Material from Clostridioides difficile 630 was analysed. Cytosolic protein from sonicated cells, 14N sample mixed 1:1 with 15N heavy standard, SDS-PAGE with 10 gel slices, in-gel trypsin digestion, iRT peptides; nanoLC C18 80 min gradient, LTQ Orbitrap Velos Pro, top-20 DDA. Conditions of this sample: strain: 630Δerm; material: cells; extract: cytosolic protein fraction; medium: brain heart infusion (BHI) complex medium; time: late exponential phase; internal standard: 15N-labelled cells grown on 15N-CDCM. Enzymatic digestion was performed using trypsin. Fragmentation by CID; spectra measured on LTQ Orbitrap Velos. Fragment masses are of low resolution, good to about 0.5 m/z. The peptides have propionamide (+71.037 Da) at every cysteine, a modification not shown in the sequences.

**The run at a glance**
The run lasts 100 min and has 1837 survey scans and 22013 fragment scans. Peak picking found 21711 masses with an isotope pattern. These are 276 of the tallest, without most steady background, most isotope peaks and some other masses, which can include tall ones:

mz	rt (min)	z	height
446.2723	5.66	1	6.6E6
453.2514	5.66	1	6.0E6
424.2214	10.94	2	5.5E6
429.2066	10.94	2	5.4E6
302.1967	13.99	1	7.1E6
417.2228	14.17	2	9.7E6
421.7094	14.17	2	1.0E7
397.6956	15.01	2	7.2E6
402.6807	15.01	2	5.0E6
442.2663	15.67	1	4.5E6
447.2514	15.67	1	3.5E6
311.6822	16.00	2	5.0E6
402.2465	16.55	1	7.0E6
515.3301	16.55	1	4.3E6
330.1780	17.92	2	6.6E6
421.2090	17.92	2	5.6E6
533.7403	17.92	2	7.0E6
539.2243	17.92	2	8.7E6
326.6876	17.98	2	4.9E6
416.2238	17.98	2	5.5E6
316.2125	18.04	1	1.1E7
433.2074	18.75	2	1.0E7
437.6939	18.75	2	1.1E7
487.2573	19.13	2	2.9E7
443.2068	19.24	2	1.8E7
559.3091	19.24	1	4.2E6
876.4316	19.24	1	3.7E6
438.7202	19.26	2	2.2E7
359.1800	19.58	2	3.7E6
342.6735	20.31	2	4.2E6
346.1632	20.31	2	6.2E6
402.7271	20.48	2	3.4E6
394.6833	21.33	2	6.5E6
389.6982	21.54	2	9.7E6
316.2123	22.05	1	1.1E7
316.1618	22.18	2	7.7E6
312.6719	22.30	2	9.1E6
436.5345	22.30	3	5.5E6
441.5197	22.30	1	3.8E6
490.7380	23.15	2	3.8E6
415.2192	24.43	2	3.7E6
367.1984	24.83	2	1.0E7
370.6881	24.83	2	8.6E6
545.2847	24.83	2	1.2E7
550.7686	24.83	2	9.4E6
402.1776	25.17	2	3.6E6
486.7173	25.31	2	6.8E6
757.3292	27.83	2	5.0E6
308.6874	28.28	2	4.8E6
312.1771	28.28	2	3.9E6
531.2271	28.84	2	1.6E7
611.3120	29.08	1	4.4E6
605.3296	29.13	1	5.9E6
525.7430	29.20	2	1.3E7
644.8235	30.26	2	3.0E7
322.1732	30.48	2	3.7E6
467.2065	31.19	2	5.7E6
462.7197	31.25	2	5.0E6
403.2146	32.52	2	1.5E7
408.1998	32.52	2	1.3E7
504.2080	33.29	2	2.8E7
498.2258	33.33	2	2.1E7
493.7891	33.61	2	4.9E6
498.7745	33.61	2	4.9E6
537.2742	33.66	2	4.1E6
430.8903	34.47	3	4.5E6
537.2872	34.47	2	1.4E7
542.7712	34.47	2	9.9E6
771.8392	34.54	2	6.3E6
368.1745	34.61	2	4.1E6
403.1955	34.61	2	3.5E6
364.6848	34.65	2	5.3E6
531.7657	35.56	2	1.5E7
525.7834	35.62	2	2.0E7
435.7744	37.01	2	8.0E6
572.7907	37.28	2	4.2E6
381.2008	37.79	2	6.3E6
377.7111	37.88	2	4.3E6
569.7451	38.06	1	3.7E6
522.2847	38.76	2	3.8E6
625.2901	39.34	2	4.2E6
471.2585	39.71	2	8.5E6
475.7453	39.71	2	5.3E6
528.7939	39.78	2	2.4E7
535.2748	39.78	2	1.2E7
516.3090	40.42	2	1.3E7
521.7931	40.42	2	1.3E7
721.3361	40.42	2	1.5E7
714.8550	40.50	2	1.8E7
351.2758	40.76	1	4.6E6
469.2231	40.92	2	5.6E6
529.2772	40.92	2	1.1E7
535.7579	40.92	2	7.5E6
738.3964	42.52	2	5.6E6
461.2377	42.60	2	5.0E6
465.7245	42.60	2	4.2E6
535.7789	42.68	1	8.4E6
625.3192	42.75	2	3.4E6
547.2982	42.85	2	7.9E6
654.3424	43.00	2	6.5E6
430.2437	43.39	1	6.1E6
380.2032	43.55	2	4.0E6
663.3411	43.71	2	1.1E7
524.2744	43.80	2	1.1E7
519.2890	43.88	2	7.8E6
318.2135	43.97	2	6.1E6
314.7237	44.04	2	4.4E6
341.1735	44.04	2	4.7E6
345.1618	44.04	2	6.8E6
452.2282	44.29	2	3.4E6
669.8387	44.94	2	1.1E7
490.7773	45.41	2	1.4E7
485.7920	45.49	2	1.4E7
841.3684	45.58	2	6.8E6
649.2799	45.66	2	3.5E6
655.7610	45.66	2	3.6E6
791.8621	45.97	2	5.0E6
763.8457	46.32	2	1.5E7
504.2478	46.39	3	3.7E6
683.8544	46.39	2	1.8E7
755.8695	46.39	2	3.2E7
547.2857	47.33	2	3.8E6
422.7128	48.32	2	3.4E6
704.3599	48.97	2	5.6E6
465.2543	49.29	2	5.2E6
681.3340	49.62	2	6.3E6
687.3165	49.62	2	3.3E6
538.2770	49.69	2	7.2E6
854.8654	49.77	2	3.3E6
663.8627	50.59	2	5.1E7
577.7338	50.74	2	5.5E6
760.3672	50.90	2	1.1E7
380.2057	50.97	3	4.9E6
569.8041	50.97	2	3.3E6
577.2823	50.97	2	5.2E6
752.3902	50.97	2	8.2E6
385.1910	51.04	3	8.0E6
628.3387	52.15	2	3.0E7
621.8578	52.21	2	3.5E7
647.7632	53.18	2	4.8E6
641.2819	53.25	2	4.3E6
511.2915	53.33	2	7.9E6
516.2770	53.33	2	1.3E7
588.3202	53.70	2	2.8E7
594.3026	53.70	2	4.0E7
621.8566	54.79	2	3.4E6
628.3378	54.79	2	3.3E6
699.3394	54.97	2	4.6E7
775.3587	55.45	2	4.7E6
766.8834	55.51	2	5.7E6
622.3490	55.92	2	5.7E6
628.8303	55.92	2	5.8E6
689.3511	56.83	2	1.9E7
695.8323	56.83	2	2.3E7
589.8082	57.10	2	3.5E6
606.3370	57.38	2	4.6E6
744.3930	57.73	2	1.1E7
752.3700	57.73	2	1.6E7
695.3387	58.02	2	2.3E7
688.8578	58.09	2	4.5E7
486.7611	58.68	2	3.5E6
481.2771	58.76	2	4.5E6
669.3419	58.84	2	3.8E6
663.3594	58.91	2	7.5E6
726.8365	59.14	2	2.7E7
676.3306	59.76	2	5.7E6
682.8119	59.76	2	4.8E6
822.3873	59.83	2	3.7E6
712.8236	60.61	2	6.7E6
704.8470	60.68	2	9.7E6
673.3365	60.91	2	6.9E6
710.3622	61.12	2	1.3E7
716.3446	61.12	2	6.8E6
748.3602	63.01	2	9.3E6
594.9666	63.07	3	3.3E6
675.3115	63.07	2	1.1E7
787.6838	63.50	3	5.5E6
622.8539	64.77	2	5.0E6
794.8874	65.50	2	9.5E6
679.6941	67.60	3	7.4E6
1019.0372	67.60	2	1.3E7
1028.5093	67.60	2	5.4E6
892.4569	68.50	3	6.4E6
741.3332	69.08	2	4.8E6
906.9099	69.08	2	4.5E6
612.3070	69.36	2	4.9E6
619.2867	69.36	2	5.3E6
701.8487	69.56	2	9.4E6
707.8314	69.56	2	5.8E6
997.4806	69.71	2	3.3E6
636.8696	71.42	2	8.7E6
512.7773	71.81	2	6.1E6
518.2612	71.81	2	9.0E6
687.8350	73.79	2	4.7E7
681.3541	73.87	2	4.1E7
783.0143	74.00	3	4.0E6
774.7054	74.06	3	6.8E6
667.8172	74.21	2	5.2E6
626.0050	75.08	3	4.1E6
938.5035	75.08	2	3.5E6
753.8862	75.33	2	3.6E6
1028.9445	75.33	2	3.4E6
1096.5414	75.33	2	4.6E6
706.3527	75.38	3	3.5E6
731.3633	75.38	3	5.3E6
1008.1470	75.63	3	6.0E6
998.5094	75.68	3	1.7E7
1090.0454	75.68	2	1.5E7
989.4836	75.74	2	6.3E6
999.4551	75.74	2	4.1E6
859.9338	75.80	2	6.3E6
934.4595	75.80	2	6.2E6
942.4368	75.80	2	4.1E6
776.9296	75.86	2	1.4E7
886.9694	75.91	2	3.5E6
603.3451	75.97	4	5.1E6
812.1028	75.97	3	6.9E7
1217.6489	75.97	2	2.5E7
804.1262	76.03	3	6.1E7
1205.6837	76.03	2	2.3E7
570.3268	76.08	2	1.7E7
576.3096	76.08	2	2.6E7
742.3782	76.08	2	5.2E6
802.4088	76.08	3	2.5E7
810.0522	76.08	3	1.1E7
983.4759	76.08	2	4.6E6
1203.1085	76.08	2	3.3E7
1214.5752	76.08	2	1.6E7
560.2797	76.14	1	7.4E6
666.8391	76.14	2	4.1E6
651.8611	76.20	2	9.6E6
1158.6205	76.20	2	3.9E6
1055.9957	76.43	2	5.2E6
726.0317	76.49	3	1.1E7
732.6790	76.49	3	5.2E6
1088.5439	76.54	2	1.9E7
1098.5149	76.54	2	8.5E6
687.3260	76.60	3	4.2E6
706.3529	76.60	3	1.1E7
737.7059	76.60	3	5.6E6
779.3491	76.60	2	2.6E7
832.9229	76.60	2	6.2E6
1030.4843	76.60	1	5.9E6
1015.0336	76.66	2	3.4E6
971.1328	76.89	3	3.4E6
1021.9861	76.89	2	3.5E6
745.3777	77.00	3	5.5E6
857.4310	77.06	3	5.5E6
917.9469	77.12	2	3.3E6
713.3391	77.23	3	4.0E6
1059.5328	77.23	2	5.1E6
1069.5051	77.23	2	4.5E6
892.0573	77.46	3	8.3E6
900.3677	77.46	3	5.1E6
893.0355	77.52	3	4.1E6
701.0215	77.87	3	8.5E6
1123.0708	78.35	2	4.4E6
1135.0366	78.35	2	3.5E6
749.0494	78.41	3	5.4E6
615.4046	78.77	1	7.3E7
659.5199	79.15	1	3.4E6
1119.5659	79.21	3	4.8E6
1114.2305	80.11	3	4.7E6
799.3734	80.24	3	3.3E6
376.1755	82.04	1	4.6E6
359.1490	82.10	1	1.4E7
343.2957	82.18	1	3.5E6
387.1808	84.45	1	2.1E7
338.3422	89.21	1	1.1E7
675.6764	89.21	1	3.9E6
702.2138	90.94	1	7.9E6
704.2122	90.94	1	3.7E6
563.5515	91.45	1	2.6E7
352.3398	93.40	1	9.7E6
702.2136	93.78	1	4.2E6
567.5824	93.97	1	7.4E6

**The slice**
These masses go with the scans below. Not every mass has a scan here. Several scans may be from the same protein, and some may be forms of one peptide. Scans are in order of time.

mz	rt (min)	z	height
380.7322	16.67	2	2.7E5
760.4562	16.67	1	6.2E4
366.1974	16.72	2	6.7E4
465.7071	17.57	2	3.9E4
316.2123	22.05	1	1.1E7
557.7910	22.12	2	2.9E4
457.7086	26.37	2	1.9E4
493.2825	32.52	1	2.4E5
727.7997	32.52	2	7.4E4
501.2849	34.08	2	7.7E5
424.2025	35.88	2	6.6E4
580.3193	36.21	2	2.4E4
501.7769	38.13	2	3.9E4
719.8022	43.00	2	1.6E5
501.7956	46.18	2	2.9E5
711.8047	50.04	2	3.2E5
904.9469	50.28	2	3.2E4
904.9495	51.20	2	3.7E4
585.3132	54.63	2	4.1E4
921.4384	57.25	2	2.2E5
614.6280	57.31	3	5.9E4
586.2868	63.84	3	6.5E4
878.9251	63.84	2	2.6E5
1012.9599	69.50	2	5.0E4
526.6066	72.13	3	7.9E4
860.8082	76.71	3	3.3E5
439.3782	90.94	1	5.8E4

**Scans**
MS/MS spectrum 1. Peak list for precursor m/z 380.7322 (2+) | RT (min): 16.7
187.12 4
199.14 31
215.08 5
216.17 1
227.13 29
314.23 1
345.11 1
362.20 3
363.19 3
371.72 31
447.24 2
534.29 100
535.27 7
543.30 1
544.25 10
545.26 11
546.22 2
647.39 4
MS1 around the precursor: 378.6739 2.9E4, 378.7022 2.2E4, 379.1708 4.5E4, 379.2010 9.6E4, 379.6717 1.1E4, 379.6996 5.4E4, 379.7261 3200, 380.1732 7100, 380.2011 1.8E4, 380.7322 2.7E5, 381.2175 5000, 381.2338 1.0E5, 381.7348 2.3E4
Candidate: IISAGATK (prob. 0.85); ITVSVNK (prob. 0.05)
From: Xanthine dehydrogenase subunit XdhD,molybdopterin-binding (XdhD, Q188G6)
Ion assignments, assuming the first: y6+ at 534.29 | y7+ at 647.39 | b2+ at 227.13 | b3+ at 314.23 | y5-H2O++ at 215.08 | a2+ at 199.14 | precursor-H2O++ at 371.72 | y6+ 13C at 535.27

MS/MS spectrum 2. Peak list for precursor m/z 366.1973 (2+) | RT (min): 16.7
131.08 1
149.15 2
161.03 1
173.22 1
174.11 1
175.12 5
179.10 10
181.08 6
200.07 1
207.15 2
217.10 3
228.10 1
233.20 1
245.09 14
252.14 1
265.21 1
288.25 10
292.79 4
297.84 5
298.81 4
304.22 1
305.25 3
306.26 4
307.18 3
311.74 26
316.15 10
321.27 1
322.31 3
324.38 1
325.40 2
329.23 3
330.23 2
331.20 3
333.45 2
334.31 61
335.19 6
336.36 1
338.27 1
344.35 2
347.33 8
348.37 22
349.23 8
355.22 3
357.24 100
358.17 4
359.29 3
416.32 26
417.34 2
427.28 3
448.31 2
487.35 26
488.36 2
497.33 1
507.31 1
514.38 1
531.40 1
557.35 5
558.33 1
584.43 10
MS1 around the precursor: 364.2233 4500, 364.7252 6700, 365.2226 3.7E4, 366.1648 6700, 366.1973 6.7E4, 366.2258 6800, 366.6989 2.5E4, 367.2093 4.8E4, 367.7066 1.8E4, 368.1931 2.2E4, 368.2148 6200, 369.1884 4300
Candidate: M[Oxidation]PAGALR (prob. 0.99)
From: Xanthine dehydrogenase subunit XdhD,molybdopterin-binding (XdhD, Q188G6)
Ion assignments: y1+ at 175.12 | y2+ at 288.25 | y3+ at 359.29 | y4+ at 416.32 | y5+ at 487.35 | y6+ at 584.43 | y6++ at 292.79 | b2+ at 245.09 | b3+ at 316.15 | b6+ at 557.35 | b4-H2O+ at 355.22 | a2+ at 217.10 | precursor-H2O++ at 357.24 | y4+ 13C at 417.34 | y5+ 13C at 488.36 | b6+ 13C at 558.33

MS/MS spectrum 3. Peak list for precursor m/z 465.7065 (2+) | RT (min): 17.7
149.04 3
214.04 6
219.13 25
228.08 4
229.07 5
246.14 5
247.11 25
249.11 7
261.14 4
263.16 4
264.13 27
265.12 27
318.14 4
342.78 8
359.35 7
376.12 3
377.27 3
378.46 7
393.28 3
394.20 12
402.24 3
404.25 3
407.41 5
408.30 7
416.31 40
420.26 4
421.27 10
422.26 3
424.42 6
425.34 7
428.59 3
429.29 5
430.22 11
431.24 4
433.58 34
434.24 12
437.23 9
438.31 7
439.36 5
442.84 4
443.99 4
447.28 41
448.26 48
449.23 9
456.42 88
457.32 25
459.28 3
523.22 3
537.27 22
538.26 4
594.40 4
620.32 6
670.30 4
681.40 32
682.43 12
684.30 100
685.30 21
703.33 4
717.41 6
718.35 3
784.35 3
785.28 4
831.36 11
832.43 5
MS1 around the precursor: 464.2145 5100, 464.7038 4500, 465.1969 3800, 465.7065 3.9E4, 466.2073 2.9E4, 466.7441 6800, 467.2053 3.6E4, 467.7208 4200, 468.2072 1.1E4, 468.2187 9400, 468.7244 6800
Candidate: VFM[Oxidation]EM[Oxidation]NK (prob. 0.99)
From: Xanthine dehydrogenase subunit XdhD,molybdopterin-binding (XdhD, Q188G6)
Ion assignments: y2+ at 261.14 | y3+ at 408.30 | y4+ at 537.27 | y5+ at 684.30 | y5++ at 342.78 | y6+ at 831.36 | y6++ at 416.31 | b2+ at 247.11 | b3+ at 394.20 | b4+ at 523.22 | b5+ at 670.30 | b6+ at 784.35 | b2-H2O+ at 229.07 | b3-H2O+ at 376.12 | a2+ at 219.13 | precursor-H2O++ at 456.42 | y4+ 13C at 538.26 | y5+ 13C at 685.30 | y6+ 13C at 832.43

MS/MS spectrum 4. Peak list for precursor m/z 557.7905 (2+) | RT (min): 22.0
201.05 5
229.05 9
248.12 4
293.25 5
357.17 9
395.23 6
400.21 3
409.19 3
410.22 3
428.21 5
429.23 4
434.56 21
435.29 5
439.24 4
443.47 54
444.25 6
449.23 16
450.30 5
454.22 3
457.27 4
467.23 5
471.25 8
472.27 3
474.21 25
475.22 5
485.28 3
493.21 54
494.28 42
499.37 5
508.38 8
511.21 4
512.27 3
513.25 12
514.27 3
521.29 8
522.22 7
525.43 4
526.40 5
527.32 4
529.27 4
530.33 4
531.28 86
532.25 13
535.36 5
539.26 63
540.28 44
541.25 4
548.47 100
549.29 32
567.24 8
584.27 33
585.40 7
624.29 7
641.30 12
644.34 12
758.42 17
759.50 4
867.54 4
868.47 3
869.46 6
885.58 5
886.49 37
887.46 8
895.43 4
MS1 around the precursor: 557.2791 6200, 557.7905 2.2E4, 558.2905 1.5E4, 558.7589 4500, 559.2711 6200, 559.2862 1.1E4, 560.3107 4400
Candidate: VEQNIGPETK (prob. 0.99)
From: ATP-dependent DNA helicase PcrA (pcrA, Q18D66)
Ion assignments: y2+ at 248.12 | y4+ at 474.21 | y5+ at 531.28 | y6+ at 644.34 | y7+ at 758.42 | y8+ at 886.49 | y9++ at 508.38 | b2+ at 229.05 | b3+ at 357.17 | b4+ at 471.25 | b5+ at 584.27 | b6+ at 641.30 | b8+ at 867.54 | y4-NH3+ at 457.27 | y5-H2O+ at 513.25 | y8-NH3+ at 869.46 | b4-NH3+ at 454.22 | b5-NH3+ at 567.24 | b6-NH3+ at 624.29 | a2+ at 201.05 | precursor-H2O++ at 548.47 | y4+ 13C at 475.22 | y5+ 13C at 532.25 | b5+ 13C at 585.40 | y7+ 13C at 759.50 | y8+ 13C at 887.46

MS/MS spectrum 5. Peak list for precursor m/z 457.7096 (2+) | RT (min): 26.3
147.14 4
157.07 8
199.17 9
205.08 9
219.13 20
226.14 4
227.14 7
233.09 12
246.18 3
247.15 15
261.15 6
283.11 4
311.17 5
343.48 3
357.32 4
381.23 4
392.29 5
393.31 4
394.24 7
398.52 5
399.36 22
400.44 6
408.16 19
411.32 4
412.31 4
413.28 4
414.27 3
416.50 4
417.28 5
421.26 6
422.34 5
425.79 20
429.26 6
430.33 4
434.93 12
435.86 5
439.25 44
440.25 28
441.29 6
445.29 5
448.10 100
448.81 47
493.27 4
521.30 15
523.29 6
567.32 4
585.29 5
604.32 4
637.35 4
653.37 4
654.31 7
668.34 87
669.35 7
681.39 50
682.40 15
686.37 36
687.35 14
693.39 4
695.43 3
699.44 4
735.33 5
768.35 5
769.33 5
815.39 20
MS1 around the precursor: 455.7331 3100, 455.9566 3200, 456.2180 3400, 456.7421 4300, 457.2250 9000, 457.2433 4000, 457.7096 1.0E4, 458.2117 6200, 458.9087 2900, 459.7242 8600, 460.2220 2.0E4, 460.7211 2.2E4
Against scan 3, this peptide measures about 15.99 Da lighter. Shared peaks include scan 3's b2+, b3+, b4+ and y2+. Moved by the same mass: that scan's b5+ to 654.31, b6+ to 768.35, y3+ to 392.29, y4+ to 521.30, y5+ to 668.34.
Candidate: VFM[Oxidation]EMNK (prob. 0.99)
From: Xanthine dehydrogenase subunit XdhD,molybdopterin-binding (XdhD, Q188G6)
Ion assignments: y1+ at 147.14 | y2+ at 261.15 | y3+ at 392.29 | y4+ at 521.30 | y5+ at 668.34 | y6+ at 815.39 | y6++ at 408.16 | b2+ at 247.15 | b3+ at 394.24 | b4+ at 523.29 | b5+ at 654.31 | b6+ at 768.35 | y6-H2O++ at 399.36 | a2+ at 219.13 | precursor-H2O++ at 448.81 | y5+ 13C at 669.35

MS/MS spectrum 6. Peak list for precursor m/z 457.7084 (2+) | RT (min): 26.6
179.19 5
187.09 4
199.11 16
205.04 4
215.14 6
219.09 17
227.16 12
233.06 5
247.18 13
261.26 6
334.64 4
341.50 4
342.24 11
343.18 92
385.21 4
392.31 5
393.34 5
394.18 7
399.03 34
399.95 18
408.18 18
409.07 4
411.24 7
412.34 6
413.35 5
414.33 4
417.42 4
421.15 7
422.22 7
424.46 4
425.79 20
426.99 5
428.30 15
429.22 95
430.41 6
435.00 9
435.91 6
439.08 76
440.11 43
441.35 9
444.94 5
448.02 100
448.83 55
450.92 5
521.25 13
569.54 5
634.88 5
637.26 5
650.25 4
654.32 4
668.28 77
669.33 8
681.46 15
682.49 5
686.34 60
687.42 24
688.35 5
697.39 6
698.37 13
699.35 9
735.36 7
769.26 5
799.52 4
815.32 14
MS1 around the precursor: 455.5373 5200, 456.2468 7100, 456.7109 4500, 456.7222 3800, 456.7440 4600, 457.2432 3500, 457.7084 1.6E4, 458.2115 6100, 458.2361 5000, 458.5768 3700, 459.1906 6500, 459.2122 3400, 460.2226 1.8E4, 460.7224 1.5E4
Same precursor as scan 5 and at about the same time. The peaks in common include scan 5's b2+, b3+, b5+, y3+, y4+, y5+, y6+ and y6++.
Candidate: VFM[Oxidation]EMNK (prob. 0.98)
From: Xanthine dehydrogenase subunit XdhD,molybdopterin-binding (XdhD, Q188G6)
Ion assignments: y3+ at 392.31 | y4+ at 521.25 | y5+ at 668.28 | y6+ at 815.32 | y6++ at 408.18 | b2+ at 247.18 | b3+ at 394.18 | b5+ at 654.32 | y5-H2O+ at 650.25 | a2+ at 219.09 | y5+ 13C at 669.33

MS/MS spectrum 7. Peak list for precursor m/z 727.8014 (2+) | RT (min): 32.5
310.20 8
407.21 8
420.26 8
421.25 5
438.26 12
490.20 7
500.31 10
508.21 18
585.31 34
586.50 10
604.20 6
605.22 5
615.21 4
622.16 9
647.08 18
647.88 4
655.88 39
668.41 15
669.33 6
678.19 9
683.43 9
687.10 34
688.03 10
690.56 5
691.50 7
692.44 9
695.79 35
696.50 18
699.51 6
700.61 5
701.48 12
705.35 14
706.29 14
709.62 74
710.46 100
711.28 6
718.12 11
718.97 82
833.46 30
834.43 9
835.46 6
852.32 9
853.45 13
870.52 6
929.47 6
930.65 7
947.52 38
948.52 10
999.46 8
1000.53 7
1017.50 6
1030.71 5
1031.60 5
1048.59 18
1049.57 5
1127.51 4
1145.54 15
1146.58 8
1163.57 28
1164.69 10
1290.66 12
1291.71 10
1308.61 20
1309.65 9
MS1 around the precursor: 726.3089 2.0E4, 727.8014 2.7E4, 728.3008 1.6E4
Candidate: GSM[Oxidation]DTNTFM[Oxidation]QYK (prob. 0.99)
From: Xanthine dehydrogenase subunit XdhD,molybdopterin-binding (XdhD, Q188G6)
Ion assignments: y2+ at 310.20 | y3+ at 438.26 | y4+ at 585.31 | y6+ at 833.46 | y7+ at 947.52 | y8+ at 1048.59 | y9+ at 1163.57 | y10++ at 655.88 | y11++ at 699.51 | b4+ at 407.21 | b5+ at 508.21 | b6+ at 622.16 | b8+ at 870.52 | b9+ at 1017.50 | b11+ at 1308.61 | y3-H2O+ at 420.26 | y7-H2O+ at 929.47 | y8-NH3+ at 1031.60 | b5-H2O+ at 490.20 | b6-H2O+ at 604.20 | b7-H2O+ at 705.35 | b8-H2O+ at 852.32 | b8-NH3+ at 853.45 | b9-H2O+ at 999.46 | b10-H2O+ at 1127.51 | b10+ or y9-H2O+ at 1145.54 | precursor-H2O++ at 718.97 | y4+ 13C at 586.50 | y6+ 13C at 834.43 | y7+ 13C at 948.52 | y8+ 13C at 1049.57 | y9+ 13C at 1164.69 | b11+ 13C at 1309.65

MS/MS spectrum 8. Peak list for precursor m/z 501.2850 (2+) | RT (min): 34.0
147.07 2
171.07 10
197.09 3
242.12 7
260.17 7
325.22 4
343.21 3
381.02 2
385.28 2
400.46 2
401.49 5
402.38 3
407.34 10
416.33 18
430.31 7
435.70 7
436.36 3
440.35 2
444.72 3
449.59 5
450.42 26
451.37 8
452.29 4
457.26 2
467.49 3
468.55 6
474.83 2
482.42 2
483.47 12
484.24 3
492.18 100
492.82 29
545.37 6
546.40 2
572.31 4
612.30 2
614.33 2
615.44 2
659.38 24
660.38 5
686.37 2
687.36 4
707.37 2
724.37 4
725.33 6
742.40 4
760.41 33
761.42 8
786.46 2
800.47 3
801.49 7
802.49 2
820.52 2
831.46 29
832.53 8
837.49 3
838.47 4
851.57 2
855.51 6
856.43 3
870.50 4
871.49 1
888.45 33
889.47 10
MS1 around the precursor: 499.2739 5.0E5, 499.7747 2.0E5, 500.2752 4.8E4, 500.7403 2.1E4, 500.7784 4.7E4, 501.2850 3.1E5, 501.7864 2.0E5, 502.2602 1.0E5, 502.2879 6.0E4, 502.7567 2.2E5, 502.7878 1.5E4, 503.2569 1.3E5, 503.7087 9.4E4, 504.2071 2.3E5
Candidate: LGATNDGIIK (prob. 0.99)
From: Xanthine dehydrogenase subunit XdhD,molybdopterin-binding (XdhD, Q188G6)
Ion assignments: y1+ at 147.07 | y2+ at 260.17 | y4+ at 430.31 | y5+ at 545.37 | y6+ at 659.38 | y7+ at 760.41 | y8+ at 831.46 | y8++ at 416.33 | y9+ at 888.45 | y9++ at 444.72 | b2+ at 171.07 | b3+ at 242.12 | b4+ at 343.21 | b5+ at 457.26 | b6+ at 572.31 | b9+ at 855.51 | y8-H2O++ at 407.34 | y9-H2O+ at 870.50 | b4-H2O+ at 325.22 | b7-NH3+ at 612.30 | b8-H2O+ at 724.37 | b8-NH3+ at 725.33 | b9-H2O+ at 837.49 | b9-NH3+ at 838.47 | precursor-H2O++ at 492.18 | y5+ 13C at 546.40 | y6+ 13C at 660.38 | y7+ 13C at 761.42 | y8+ 13C at 832.53 | b9+ 13C at 856.43 | y9+ 13C at 889.47

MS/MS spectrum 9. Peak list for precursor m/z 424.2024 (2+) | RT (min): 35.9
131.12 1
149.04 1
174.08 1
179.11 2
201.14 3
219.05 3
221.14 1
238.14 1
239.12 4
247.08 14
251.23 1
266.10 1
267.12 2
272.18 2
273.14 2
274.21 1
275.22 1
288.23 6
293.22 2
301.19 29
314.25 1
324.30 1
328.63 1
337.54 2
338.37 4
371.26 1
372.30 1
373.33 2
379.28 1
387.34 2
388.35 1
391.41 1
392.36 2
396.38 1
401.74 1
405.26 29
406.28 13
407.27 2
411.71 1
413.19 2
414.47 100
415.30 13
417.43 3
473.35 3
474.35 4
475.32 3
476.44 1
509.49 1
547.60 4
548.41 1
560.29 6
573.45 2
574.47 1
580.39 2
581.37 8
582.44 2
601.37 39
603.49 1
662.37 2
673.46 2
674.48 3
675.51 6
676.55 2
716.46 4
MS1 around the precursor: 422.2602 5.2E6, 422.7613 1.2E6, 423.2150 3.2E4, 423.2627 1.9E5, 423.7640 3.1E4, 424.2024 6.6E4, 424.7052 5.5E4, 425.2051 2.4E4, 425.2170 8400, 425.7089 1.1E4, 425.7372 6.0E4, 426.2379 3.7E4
Candidate: none found

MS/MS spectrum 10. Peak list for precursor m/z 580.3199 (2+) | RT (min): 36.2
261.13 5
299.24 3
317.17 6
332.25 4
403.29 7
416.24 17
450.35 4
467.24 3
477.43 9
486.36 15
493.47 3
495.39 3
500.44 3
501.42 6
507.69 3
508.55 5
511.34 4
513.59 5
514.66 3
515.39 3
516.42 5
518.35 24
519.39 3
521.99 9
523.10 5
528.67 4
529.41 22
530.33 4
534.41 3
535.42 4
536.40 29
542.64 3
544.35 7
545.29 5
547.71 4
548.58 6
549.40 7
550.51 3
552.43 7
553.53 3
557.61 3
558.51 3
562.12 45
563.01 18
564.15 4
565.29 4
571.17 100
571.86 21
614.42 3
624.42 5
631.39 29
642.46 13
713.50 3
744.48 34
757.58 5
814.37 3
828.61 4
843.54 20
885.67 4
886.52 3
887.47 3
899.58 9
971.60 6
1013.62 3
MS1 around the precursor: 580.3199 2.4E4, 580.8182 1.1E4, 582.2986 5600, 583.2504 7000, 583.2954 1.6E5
Candidate: STQVILDAANK (prob. 0.99)
From: ATP-dependent DNA helicase PcrA (pcrA, Q18D66)
Ion assignments: y2+ at 261.13 | y3+ at 332.25 | y4+ at 403.29 | y5+ at 518.35 | y6+ at 631.39 | y7+ at 744.48 | y8+ at 843.54 | y9+ at 971.60 | y9++ at 486.36 | b3+ at 317.17 | b4+ at 416.24 | b5+ at 529.41 | b6+ at 642.46 | b7+ at 757.58 | b8+ at 828.61 | b9+ at 899.58 | b10+ at 1013.62 | y9-H2O++ at 477.43 | b3-H2O+ at 299.24 | b5-H2O+ at 511.34 | b6-H2O+ at 624.42 | precursor-H2O++ at 571.17 | y5+ 13C at 519.39 | b5+ 13C at 530.33

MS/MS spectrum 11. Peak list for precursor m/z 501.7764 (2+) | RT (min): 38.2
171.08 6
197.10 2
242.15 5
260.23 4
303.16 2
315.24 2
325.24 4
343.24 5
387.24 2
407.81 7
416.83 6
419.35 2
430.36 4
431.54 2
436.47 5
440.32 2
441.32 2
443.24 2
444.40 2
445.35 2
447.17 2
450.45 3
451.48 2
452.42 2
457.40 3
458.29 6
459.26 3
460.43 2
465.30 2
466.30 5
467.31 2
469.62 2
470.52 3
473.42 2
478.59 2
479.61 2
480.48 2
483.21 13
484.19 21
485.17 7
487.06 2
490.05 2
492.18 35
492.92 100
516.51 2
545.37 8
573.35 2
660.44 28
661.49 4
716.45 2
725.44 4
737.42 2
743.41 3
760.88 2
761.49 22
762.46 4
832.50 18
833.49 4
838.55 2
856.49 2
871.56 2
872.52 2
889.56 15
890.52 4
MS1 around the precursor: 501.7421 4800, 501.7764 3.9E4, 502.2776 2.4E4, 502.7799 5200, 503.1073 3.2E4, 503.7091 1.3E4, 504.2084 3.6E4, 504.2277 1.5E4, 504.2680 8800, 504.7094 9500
Against scan 8, the neutral mass is about 0.98 Da heavier. Shared peaks include scan 8's b2+, b4+, y2+, y4+, y5+ and y8++.
Candidate: LGATN[Deamidated]DGIIK (prob. 0.99)
From: Xanthine dehydrogenase subunit XdhD,molybdopterin-binding (XdhD, Q188G6)
Ion assignments: y2+ at 260.23 | y4+ at 430.36 | y5+ at 545.37 | y6+ at 660.44 | y7+ at 761.49 | y8+ at 832.50 | y8++ at 416.83 | y9+ at 889.56 | b2+ at 171.08 | b4+ at 343.24 | b5+ at 458.29 | b6+ at 573.35 | b9+ at 856.49 | b4-H2O+ at 325.24 | b8-H2O+ at 725.44 | precursor-H2O++ at 492.92 | y6+ 13C at 661.49 | y7+ 13C at 762.46 | y8+ 13C at 833.49 | y9+ 13C at 890.52

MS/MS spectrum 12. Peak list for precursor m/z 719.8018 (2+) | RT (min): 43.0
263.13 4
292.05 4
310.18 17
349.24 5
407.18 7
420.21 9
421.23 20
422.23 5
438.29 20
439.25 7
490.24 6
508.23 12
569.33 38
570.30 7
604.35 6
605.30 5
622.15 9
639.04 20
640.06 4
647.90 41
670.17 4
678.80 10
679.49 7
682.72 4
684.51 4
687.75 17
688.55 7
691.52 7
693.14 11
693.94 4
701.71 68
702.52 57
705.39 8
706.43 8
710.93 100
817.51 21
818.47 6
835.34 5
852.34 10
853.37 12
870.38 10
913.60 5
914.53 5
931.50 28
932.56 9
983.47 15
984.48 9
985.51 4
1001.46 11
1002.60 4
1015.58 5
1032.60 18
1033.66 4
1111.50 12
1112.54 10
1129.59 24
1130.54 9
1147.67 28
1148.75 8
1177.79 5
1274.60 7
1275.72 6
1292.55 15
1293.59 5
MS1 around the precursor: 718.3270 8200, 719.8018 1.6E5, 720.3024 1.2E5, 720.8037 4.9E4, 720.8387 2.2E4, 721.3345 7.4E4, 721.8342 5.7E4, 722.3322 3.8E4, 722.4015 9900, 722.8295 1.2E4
Against scan 7, this peptide measures about 16.00 Da lighter. The peaks in common include scan 7's b4+, b5+, b6+, b8+, y2+ and y3+. Moved by the same mass: that scan's b9+ to 1001.46, b11+ to 1292.55, y4+ to 569.33, y6+ to 817.51, y7+ to 931.50.
Candidate: GSM[Oxidation]DTNTFMQYK (prob. 0.99)
From: Xanthine dehydrogenase subunit XdhD,molybdopterin-binding (XdhD, Q188G6)
Ion assignments: y2+ at 310.18 | y3+ at 438.29 | y4+ at 569.33 | y6+ at 817.51 | y7+ at 931.50 | y8+ at 1032.60 | y9+ at 1147.67 | y10++ at 647.90 | y11++ at 691.52 | b3+ at 292.05 | b4+ at 407.18 | b5+ at 508.23 | b6+ at 622.15 | b8+ at 870.38 | b9+ at 1001.46 | b11+ at 1292.55 | y3-H2O+ at 420.21 | y3-NH3+ at 421.23 | y7-H2O+ at 913.60 | y7-NH3+ at 914.53 | y8-NH3+ at 1015.58 | y10-H2O++ at 639.04 | b5-H2O+ at 490.24 | b6-H2O+ at 604.35 | b7-H2O+ at 705.39 | b7-NH3+ at 706.43 | b8-H2O+ at 852.34 | b8-NH3+ at 853.37 | b9-H2O+ at 983.47 | b10-H2O+ at 1111.50 | b11-H2O+ at 1274.60 | y9-H2O+ or b10+ at 1129.59 | precursor-H2O++ at 710.93 | y3-NH3+ 13C at 422.23 | y3+ 13C at 439.25 | y4+ 13C at 570.30 | y6+ 13C at 818.47 | y7+ 13C at 932.56 | b9-H2O+ 13C at 984.48 | b9+ 13C at 1002.60 | y8+ 13C at 1033.66 | b10-H2O+ 13C at 1112.54 | y9+ 13C at 1148.75 | b11-H2O+ 13C at 1275.72 | b11+ 13C at 1293.59

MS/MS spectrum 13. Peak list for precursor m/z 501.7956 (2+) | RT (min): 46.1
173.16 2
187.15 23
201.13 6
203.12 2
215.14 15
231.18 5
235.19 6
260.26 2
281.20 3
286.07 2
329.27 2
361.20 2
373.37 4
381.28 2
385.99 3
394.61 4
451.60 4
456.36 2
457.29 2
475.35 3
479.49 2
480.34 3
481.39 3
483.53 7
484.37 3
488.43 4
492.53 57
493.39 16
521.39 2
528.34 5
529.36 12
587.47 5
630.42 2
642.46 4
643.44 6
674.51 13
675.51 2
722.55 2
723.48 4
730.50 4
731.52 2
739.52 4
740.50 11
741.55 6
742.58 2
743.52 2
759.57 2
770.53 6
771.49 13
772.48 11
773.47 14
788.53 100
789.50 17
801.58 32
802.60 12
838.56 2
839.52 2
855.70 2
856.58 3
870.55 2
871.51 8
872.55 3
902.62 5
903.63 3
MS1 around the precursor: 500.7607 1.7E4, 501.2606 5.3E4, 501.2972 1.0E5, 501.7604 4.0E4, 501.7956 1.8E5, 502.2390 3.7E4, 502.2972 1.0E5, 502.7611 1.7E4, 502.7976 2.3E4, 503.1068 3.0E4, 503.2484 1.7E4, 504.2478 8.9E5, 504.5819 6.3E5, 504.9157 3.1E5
Candidate: TLNSVDLIK (prob. 0.99)
From: Xanthine dehydrogenase subunit XdhD,molybdopterin-binding (XdhD, Q188G6)
Ion assignments: y2+ at 260.26 | y3+ at 373.37 | y4+ at 488.43 | y5+ at 587.47 | y6+ at 674.51 | y7+ at 788.53 | b2+ at 215.14 | b3+ at 329.27 | b6+ at 630.42 | b8+ at 856.58 | y7-H2O+ at 770.53 | y7-NH3+ at 771.49 | b8-H2O+ at 838.56 | b8-NH3+ at 839.52 | a2+ at 187.15 | precursor-H2O++ at 492.53 | y6+ 13C at 675.51 | y7+ 13C at 789.50

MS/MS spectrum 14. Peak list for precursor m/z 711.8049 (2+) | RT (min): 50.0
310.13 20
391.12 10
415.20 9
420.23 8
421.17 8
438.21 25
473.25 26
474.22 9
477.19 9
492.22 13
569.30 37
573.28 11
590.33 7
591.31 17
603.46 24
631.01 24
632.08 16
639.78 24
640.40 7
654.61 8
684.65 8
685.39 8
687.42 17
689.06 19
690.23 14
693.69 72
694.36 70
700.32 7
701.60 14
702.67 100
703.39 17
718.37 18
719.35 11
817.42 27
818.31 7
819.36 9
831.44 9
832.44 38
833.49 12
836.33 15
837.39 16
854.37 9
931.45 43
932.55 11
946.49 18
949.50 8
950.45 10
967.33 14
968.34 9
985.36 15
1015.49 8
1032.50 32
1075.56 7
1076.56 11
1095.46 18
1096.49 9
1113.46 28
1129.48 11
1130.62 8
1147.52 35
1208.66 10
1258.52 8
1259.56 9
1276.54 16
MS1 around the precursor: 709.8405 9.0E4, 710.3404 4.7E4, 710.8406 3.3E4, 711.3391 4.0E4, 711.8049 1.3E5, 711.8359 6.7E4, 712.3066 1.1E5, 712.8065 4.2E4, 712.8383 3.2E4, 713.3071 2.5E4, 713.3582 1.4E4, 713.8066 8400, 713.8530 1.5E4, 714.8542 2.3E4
Against scan 12, the neutral mass is about 15.99 Da lighter. Recurring here: scan 12's y2+, y3+, y4+, y6+, y7+, y8+ and y9+. Moved by the same mass: scan 12's b4+ to 391.12, b5+ to 492.22, b8+ to 854.37, b9+ to 985.36, b11+ to 1276.54.
Candidate: GSMDTNTFMQYK (prob. 0.99)
From: Xanthine dehydrogenase subunit XdhD,molybdopterin-binding (XdhD, Q188G6)
Ion assignments: y2+ at 310.13 | y3+ at 438.21 | y4+ at 569.30 | y6+ at 817.42 | y7+ at 931.45 | y8+ at 1032.50 | y9+ at 1147.52 | y10++ at 639.78 | b4+ at 391.12 | b5+ at 492.22 | b8+ at 854.37 | b9+ at 985.36 | b10+ at 1113.46 | b11+ at 1276.54 | y3-H2O+ at 420.23 | y8-NH3+ at 1015.49 | y9-H2O+ at 1129.48 | b8-H2O+ at 836.33 | b8-NH3+ at 837.39 | b9-H2O+ at 967.33 | b10-H2O+ at 1095.46 | b11-H2O+ at 1258.52 | b11-NH3+ at 1259.56 | precursor-H2O++ at 702.67 | y6+ 13C at 818.31 | y7+ 13C at 932.55 | b10-H2O+ 13C at 1096.49 | y9-H2O+ 13C at 1130.62

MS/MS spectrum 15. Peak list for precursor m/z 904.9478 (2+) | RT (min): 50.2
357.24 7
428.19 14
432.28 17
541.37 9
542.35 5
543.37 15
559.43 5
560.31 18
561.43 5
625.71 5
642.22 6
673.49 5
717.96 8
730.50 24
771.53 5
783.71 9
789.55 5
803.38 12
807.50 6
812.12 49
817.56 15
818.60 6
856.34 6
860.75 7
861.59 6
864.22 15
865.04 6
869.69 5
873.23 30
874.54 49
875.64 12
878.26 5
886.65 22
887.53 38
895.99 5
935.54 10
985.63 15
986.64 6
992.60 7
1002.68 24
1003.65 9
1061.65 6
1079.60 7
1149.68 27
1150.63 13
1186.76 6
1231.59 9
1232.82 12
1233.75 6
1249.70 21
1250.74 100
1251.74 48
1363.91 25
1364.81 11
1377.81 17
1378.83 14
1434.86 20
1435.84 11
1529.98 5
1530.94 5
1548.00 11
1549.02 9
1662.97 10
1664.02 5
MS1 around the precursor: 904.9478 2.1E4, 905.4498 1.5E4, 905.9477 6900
Candidate: SVGMAITM[Oxidation]QGSGIQGLDK (prob. 0.99)
From: Xanthine dehydrogenase subunit XdhD,molybdopterin-binding (XdhD, Q188G6)
Ion assignments: y4+ at 432.28 | y5+ at 560.31 | y6+ at 673.49 | y7+ at 730.50 | y8+ at 817.56 | y9+ at 874.54 | y10+ at 1002.68 | y11+ at 1149.68 | y12+ at 1250.74 | y13+ at 1363.91 | y14+ at 1434.86 | y14++ at 717.96 | y15++ at 783.71 | y16++ at 812.12 | b6+ at 559.43 | b8+ at 807.50 | b9+ at 935.54 | b10+ at 992.60 | b11+ at 1079.60 | b13+ at 1249.70 | b14+ at 1377.81 | b16+ at 1548.00 | b17+ at 1662.97 | y5-NH3+ at 543.37 | y10-NH3+ at 985.63 | b4-H2O+ at 357.24 | b5-H2O+ at 428.19 | b6-H2O+ at 541.37 | b8-H2O+ at 789.55 | b11-H2O+ at 1061.65 | b16-H2O+ at 1529.98 | b16-NH3+ at 1530.94 | precursor-H2O++ at 895.99 | y5+ 13C at 561.43 | y8+ 13C at 818.60 | y9+ 13C at 875.64 | y10-NH3+ 13C at 986.64 | y10+ 13C at 1003.65 | y11+ 13C at 1150.63 | y12+ 13C at 1251.74 | y13+ 13C at 1364.81 | b14+ 13C at 1378.83 | y14+ 13C at 1435.84 | b16+ 13C at 1549.02 | b17+ 13C at 1664.02

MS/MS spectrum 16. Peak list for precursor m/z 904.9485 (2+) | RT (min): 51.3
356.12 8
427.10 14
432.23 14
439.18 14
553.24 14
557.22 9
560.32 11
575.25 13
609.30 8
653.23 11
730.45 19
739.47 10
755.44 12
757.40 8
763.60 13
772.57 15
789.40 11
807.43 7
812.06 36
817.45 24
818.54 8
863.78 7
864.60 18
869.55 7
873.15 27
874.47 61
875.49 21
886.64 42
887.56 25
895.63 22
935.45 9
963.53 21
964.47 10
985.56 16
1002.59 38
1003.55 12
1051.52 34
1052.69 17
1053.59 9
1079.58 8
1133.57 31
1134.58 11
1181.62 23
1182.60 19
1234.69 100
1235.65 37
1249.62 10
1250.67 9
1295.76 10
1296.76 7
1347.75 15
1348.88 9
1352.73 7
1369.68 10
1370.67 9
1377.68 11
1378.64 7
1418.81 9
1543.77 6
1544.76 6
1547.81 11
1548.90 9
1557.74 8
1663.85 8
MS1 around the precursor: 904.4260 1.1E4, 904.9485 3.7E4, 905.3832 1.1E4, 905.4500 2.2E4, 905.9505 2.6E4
The same precursor as scan 15. A modification may sit on another residue here, which would move the fragments between the two sites. Shared peaks include that scan's b16+, y4+, y5+, y7+, y8+, y9+, y10+ and y16++.
Candidate: SVGM[Oxidation]AITMQGSGIQGLDK (prob. 0.99)
From: Xanthine dehydrogenase subunit XdhD,molybdopterin-binding (XdhD, Q188G6)
Ion assignments: y4+ at 432.23 | y5+ at 560.32 | y7+ at 730.45 | y8+ at 817.45 | y9+ at 874.47 | y10+ at 1002.59 | y11+ at 1133.57 | y12+ at 1234.69 | y13+ at 1347.75 | y14+ at 1418.81 | y16++ at 812.06 | b6+ at 575.25 | b8+ at 807.43 | b9+ at 935.45 | b11+ at 1079.58 | b13+ at 1249.62 | b14+ at 1377.68 | b16+ at 1547.81 | y10-NH3+ at 985.56 | b6-H2O+ at 557.22 | b8-H2O+ at 789.40 | a11+ at 1051.52 | y8+ 13C at 818.54 | y9+ 13C at 875.49 | y10+ 13C at 1003.55 | y11+ 13C at 1134.58 | y12+ 13C at 1235.65 | b13+ 13C at 1250.67 | y13+ 13C at 1348.88 | b14+ 13C at 1378.64 | b16+ 13C at 1548.90

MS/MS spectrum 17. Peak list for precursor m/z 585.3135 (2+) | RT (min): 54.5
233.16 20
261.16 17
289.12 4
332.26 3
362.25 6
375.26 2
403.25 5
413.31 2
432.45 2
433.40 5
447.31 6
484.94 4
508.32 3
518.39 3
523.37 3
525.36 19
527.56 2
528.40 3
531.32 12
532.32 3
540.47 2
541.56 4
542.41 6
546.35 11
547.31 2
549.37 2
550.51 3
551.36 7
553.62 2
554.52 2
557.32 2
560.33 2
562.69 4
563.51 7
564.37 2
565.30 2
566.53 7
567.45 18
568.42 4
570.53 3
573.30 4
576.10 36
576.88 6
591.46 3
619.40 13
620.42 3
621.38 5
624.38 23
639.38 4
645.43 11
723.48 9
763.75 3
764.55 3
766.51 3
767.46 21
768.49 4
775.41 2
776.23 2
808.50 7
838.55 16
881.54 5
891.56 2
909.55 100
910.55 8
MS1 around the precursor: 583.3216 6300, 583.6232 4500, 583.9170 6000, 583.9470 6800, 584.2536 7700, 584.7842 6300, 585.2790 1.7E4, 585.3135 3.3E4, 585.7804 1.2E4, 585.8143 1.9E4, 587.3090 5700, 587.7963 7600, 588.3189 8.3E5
Candidate: FIADVVYTNK (prob. 0.99)
From: Xanthine dehydrogenase subunit XdhD,molybdopterin-binding (XdhD, Q188G6)
Ion assignments: y3+ at 362.25 | y4+ at 525.36 | y5+ at 624.38 | y6+ at 723.48 | y7+ at 838.55 | y8+ at 909.55 | b3+ at 332.26 | b4+ at 447.31 | b5+ at 546.35 | b6+ at 645.43 | b7+ at 808.50 | y4-NH3+ at 508.32 | b5-H2O+ at 528.40 | a2+ at 233.16 | a5+ at 518.39 | a8+ at 881.54 | y2+ or b2+ at 261.16 | precursor-H2O++ at 576.10 | b5+ 13C at 547.31 | y8+ 13C at 910.55

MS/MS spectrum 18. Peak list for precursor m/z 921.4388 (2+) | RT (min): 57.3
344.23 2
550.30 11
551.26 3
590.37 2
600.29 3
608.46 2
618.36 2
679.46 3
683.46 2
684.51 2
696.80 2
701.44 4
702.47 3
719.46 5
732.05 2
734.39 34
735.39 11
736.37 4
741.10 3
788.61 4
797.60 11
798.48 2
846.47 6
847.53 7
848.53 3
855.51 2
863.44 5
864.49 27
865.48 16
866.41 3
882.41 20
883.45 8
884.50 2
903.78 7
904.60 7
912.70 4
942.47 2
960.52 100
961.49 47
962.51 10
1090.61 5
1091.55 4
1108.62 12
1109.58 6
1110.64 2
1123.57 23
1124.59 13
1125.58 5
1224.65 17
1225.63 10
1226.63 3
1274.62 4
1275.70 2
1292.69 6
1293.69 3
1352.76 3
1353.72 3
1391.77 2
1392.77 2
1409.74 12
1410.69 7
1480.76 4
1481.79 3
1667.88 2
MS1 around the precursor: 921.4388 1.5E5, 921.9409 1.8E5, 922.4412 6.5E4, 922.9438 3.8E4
Candidate: FTLAGQTYPEPSPYDR (prob. 0.99)
From: Xanthine dehydrogenase subunit XdhD,molybdopterin-binding (XdhD, Q188G6)
Ion assignments: y4+ at 550.30 | y6+ at 734.39 | y7+ at 863.44 | y8+ at 960.52 | y9+ at 1123.57 | y10+ at 1224.65 | y11+ at 1352.76 | y12+ at 1409.74 | y13+ at 1480.76 | y13++ at 741.10 | y14++ at 797.60 | b6+ at 618.36 | b7+ at 719.46 | b8+ at 882.41 | b10+ at 1108.62 | b12+ at 1292.69 | b15+ at 1667.88 | y7-NH3+ at 846.47 | y8-H2O+ at 942.47 | y12-H2O+ at 1391.77 | y12-NH3+ at 1392.77 | b3-H2O+ at 344.23 | b6-H2O+ at 600.29 | b7-H2O+ at 701.44 | b8-H2O+ at 864.49 | b10-H2O+ at 1090.61 | b12-H2O+ at 1274.62 | a6+ at 590.37 | precursor-H2O++ at 912.70 | y4+ 13C at 551.26 | y6+ 13C at 735.39 | b8+ 13C at 883.45 | y8+ 13C at 961.49 | b10+ 13C at 1109.58 | y9+ 13C at 1124.59 | y10+ 13C at 1225.63 | b12+ 13C at 1293.69 | y11+ 13C at 1353.72 | y12+ 13C at 1410.69 | y13+ 13C at 1481.79

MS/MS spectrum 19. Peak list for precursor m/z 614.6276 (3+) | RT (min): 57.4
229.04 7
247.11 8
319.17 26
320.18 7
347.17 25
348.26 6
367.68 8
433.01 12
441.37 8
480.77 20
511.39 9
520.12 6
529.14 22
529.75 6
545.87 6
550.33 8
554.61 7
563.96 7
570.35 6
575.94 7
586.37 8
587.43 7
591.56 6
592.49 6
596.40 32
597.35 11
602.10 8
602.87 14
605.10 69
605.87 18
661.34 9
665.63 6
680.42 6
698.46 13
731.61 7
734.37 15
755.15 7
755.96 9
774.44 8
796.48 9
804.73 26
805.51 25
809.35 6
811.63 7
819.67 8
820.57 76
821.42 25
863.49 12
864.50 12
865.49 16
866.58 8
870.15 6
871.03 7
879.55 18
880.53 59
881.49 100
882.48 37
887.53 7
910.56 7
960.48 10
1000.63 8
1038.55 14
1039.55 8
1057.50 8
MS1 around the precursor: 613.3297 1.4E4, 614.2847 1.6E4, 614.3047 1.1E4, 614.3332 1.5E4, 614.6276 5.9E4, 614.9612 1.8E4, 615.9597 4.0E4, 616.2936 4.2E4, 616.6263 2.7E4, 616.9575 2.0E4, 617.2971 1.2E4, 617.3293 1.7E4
The same neutral mass as scan 18, at another charge and at about the same time. Recurring here: scan 18's y4+, y6+, y7+ and y8+.
Candidate: FTLAGQTYPEPSPYDR (prob. 0.90)
From: Xanthine dehydrogenase subunit XdhD,molybdopterin-binding (XdhD, Q188G6)
Ion assignments: y4+ at 550.33 | y5++ at 319.17 | y6+ at 734.37 | y6++ at 367.68 | y7+ at 863.49 | y8+ at 960.48 | y8++ at 480.77 | b8-NH3+ at 865.49 | b10-H2O++ at 545.87 | b8-NH3+ 13C at 866.58

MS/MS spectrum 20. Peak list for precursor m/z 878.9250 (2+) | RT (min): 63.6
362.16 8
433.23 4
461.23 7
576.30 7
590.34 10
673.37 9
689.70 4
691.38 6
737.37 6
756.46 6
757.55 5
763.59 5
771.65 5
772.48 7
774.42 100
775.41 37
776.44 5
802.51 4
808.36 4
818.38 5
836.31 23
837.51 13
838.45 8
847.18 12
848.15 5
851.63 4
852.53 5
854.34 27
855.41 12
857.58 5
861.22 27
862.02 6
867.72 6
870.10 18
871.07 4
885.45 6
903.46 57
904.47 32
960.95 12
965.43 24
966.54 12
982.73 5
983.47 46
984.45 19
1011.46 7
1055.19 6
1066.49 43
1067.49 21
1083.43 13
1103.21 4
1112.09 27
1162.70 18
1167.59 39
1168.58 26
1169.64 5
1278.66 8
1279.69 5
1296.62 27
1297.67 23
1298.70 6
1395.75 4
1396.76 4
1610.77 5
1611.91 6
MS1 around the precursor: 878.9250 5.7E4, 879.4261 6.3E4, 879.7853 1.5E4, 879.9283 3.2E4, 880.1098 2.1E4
Candidate: VDFVETYEPTGPFGAK (prob. 0.99)
From: Xanthine dehydrogenase subunit XdhD,molybdopterin-binding (XdhD, Q188G6)
Ion assignments: y6+ at 576.30 | y8+ at 774.42 | y9+ at 903.46 | y10+ at 1066.49 | y11+ at 1167.59 | y12+ at 1296.62 | y13+ at 1395.75 | b3+ at 362.16 | b4+ at 461.23 | b5+ at 590.34 | b6+ at 691.38 | b7+ at 854.34 | b8+ at 983.47 | b15+ at 1610.77 | y8-H2O+ at 756.46 | y9-H2O+ at 885.45 | y12-H2O+ at 1278.66 | b6-H2O+ at 673.37 | b7-H2O+ at 836.31 | b8-H2O+ at 965.43 | a4+ at 433.23 | precursor-H2O++ at 870.10 | y8+ 13C at 775.41 | b7-H2O+ 13C at 837.51 | b7+ 13C at 855.41 | y9+ 13C at 904.47 | b8-H2O+ 13C at 966.54 | b8+ 13C at 984.45 | y10+ 13C at 1067.49 | y11+ 13C at 1168.58 | y12+ 13C at 1297.67 | y13+ 13C at 1396.76 | b15+ 13C at 1611.91

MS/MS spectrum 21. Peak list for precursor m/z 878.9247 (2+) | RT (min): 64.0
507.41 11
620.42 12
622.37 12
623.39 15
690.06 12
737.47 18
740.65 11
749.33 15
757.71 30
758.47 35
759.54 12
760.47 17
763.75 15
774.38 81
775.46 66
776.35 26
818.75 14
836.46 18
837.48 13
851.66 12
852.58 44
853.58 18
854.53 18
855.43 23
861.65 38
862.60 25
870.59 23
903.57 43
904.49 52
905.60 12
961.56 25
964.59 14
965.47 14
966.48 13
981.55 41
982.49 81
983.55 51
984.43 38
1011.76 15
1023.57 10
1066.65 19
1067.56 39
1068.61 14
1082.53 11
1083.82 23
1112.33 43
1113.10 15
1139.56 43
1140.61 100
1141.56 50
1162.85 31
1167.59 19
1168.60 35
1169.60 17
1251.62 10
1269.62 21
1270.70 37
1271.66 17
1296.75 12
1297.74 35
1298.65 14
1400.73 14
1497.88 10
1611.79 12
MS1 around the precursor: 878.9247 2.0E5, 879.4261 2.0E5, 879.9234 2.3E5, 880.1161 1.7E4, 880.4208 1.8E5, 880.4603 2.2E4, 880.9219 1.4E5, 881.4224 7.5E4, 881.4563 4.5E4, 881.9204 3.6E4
The same precursor as scan 20 and at about the same time. Recurring here: that scan's y8+, y9+, y10+, y11+ and y12+.
Candidate: VDFVETYEPTGPFGAK (prob. 0.90)
From: Xanthine dehydrogenase subunit XdhD,molybdopterin-binding (XdhD, Q188G6)
Ion assignments: y8+ at 774.38 | y9+ at 903.57 | y10+ at 1066.65 | y11+ at 1167.59 | y12+ at 1296.75 | b7-H2O+ at 836.46 | b8-H2O+ at 965.47

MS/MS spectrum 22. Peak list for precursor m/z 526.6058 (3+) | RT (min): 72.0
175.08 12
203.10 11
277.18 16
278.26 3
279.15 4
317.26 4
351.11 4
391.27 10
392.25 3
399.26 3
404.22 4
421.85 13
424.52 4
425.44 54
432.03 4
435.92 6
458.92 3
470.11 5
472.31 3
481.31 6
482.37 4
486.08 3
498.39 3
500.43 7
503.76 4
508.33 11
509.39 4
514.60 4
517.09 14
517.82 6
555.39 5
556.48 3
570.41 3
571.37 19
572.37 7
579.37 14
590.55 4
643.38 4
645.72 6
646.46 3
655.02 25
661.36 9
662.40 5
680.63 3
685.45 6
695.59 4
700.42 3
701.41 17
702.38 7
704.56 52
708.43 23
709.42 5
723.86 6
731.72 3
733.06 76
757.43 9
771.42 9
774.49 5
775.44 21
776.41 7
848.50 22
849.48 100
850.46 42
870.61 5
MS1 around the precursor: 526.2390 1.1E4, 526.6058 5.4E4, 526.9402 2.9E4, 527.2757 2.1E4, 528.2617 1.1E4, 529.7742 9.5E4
Candidate: LGVEKDEVEFDGIK (prob. 0.99)
From: Xanthine dehydrogenase subunit XdhD,molybdopterin-binding (XdhD, Q188G6)
Ion assignments: y3+ at 317.26 | y5+ at 579.37 | y6+ at 708.43 | y7++ at 404.22 | y10++ at 590.55 | y11++ at 655.02 | y12++ at 704.56 | y13++ at 733.06 | b4+ at 399.26 | b7+ at 771.42 | b8+ at 870.61 | b8++ at 435.92 | b9++ at 500.43 | y6+ 13C at 709.42

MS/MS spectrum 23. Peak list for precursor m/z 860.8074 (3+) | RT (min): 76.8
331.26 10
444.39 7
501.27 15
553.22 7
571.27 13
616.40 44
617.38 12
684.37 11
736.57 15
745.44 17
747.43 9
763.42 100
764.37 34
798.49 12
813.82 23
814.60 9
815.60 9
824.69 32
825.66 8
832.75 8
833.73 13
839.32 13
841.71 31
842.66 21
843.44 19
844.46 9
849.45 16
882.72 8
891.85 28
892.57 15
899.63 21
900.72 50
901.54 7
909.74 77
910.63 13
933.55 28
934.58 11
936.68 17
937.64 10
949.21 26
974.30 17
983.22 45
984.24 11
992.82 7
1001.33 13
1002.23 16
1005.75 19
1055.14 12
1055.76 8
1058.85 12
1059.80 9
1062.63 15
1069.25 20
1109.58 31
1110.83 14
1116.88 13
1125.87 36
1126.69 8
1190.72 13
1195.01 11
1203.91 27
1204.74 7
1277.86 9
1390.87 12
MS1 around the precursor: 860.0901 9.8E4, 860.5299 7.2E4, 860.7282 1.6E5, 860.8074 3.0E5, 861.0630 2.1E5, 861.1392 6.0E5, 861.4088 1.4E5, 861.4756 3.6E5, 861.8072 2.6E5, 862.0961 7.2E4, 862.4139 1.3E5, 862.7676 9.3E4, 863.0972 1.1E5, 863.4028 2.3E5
Candidate: SVGEVVINTPLPAIQEAVFN[Deamidated]GIGVR (prob. 0.98)
From: Xanthine dehydrogenase subunit XdhD,molybdopterin-binding (XdhD, Q188G6)
Ion assignments: y3+ at 331.26 | y4+ at 444.39 | y5+ at 501.27 | y6+ at 616.40 | y7+ at 763.42 | y9+ at 933.55 | y10+ at 1062.63 | y11+ at 1190.72 | y14++ at 736.57 | y16++ at 841.71 | y18++ at 949.21 | y19++ at 1005.75 | y20++ at 1055.14 | b6+ at 571.27 | b7+ at 684.37 | b8+ at 798.49 | b9+ at 899.63 | b11+ at 1109.58 | b13+ at 1277.86 | b14+ at 1390.87 | b16++ at 824.69 | b18++ at 909.74 | b19++ at 983.22 | b21++ at 1069.25 | b22++ at 1125.87 | b24++ at 1203.91 | y7-H2O+ at 745.44 | b6-H2O+ at 553.22 | b16-H2O++ at 815.60 | b18-H2O++ at 900.72 | b19-H2O++ at 974.30 | y6+ 13C at 617.38 | y7+ 13C at 764.37 | y9+ 13C at 934.58

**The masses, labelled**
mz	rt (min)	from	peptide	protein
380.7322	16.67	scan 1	IISAGATK	XdhD
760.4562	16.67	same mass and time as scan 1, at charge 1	IISAGATK	XdhD
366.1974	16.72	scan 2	M[Oxidation]PAGALR	XdhD
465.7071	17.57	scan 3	VFM[Oxidation]EM[Oxidation]NK	XdhD
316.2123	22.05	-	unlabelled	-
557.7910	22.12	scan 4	VEQNIGPETK	pcrA
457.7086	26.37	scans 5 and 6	VFM[Oxidation]EMNK	XdhD
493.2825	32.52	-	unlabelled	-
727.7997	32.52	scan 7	GSM[Oxidation]DTNTFM[Oxidation]QYK	XdhD
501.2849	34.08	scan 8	LGATNDGIIK	XdhD
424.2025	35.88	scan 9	unlabelled	-
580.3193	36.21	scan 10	STQVILDAANK	pcrA
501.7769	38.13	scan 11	LGATN[Deamidated]DGIIK	XdhD
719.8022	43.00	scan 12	GSM[Oxidation]DTNTFMQYK	XdhD
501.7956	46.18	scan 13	TLNSVDLIK	XdhD
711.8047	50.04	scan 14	GSMDTNTFMQYK	XdhD
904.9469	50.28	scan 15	SVGMAITM[Oxidation]QGSGIQGLDK	XdhD
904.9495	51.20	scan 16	SVGM[Oxidation]AITMQGSGIQGLDK	XdhD
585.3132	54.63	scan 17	FIADVVYTNK	XdhD
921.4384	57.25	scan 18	FTLAGQTYPEPSPYDR	XdhD
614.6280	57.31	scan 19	FTLAGQTYPEPSPYDR	XdhD
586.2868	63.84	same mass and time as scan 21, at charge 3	VDFVETYEPTGPFGAK	XdhD
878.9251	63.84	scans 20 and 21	VDFVETYEPTGPFGAK	XdhD
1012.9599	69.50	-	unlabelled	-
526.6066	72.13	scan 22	LGVEKDEVEFDGIK	XdhD
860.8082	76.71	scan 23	SVGEVVINTPLPAIQEAVFN[Deamidated]GIGVR	XdhD
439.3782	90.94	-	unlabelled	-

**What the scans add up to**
- Scans 1, 2, 3, 5, 6, 7, 8, 11, 12, 13, 14, 15, 16, 17, 18, 19, 20, 21, 22 and 23: 12 peptides of Xanthine dehydrogenase subunit XdhD,molybdopterin-binding (XdhD, Q188G6). These scans cover residues 75-90, 301-310, 350-366, 413-421, 448-465, 550-571, 674-685, 697-737 and 748-754 of its 754 residues.
- Scans 4 and 10: 2 peptides of ATP-dependent DNA helicase PcrA (pcrA, Q18D66). These scans cover residues 70-79 and 283-293 of its 754 residues.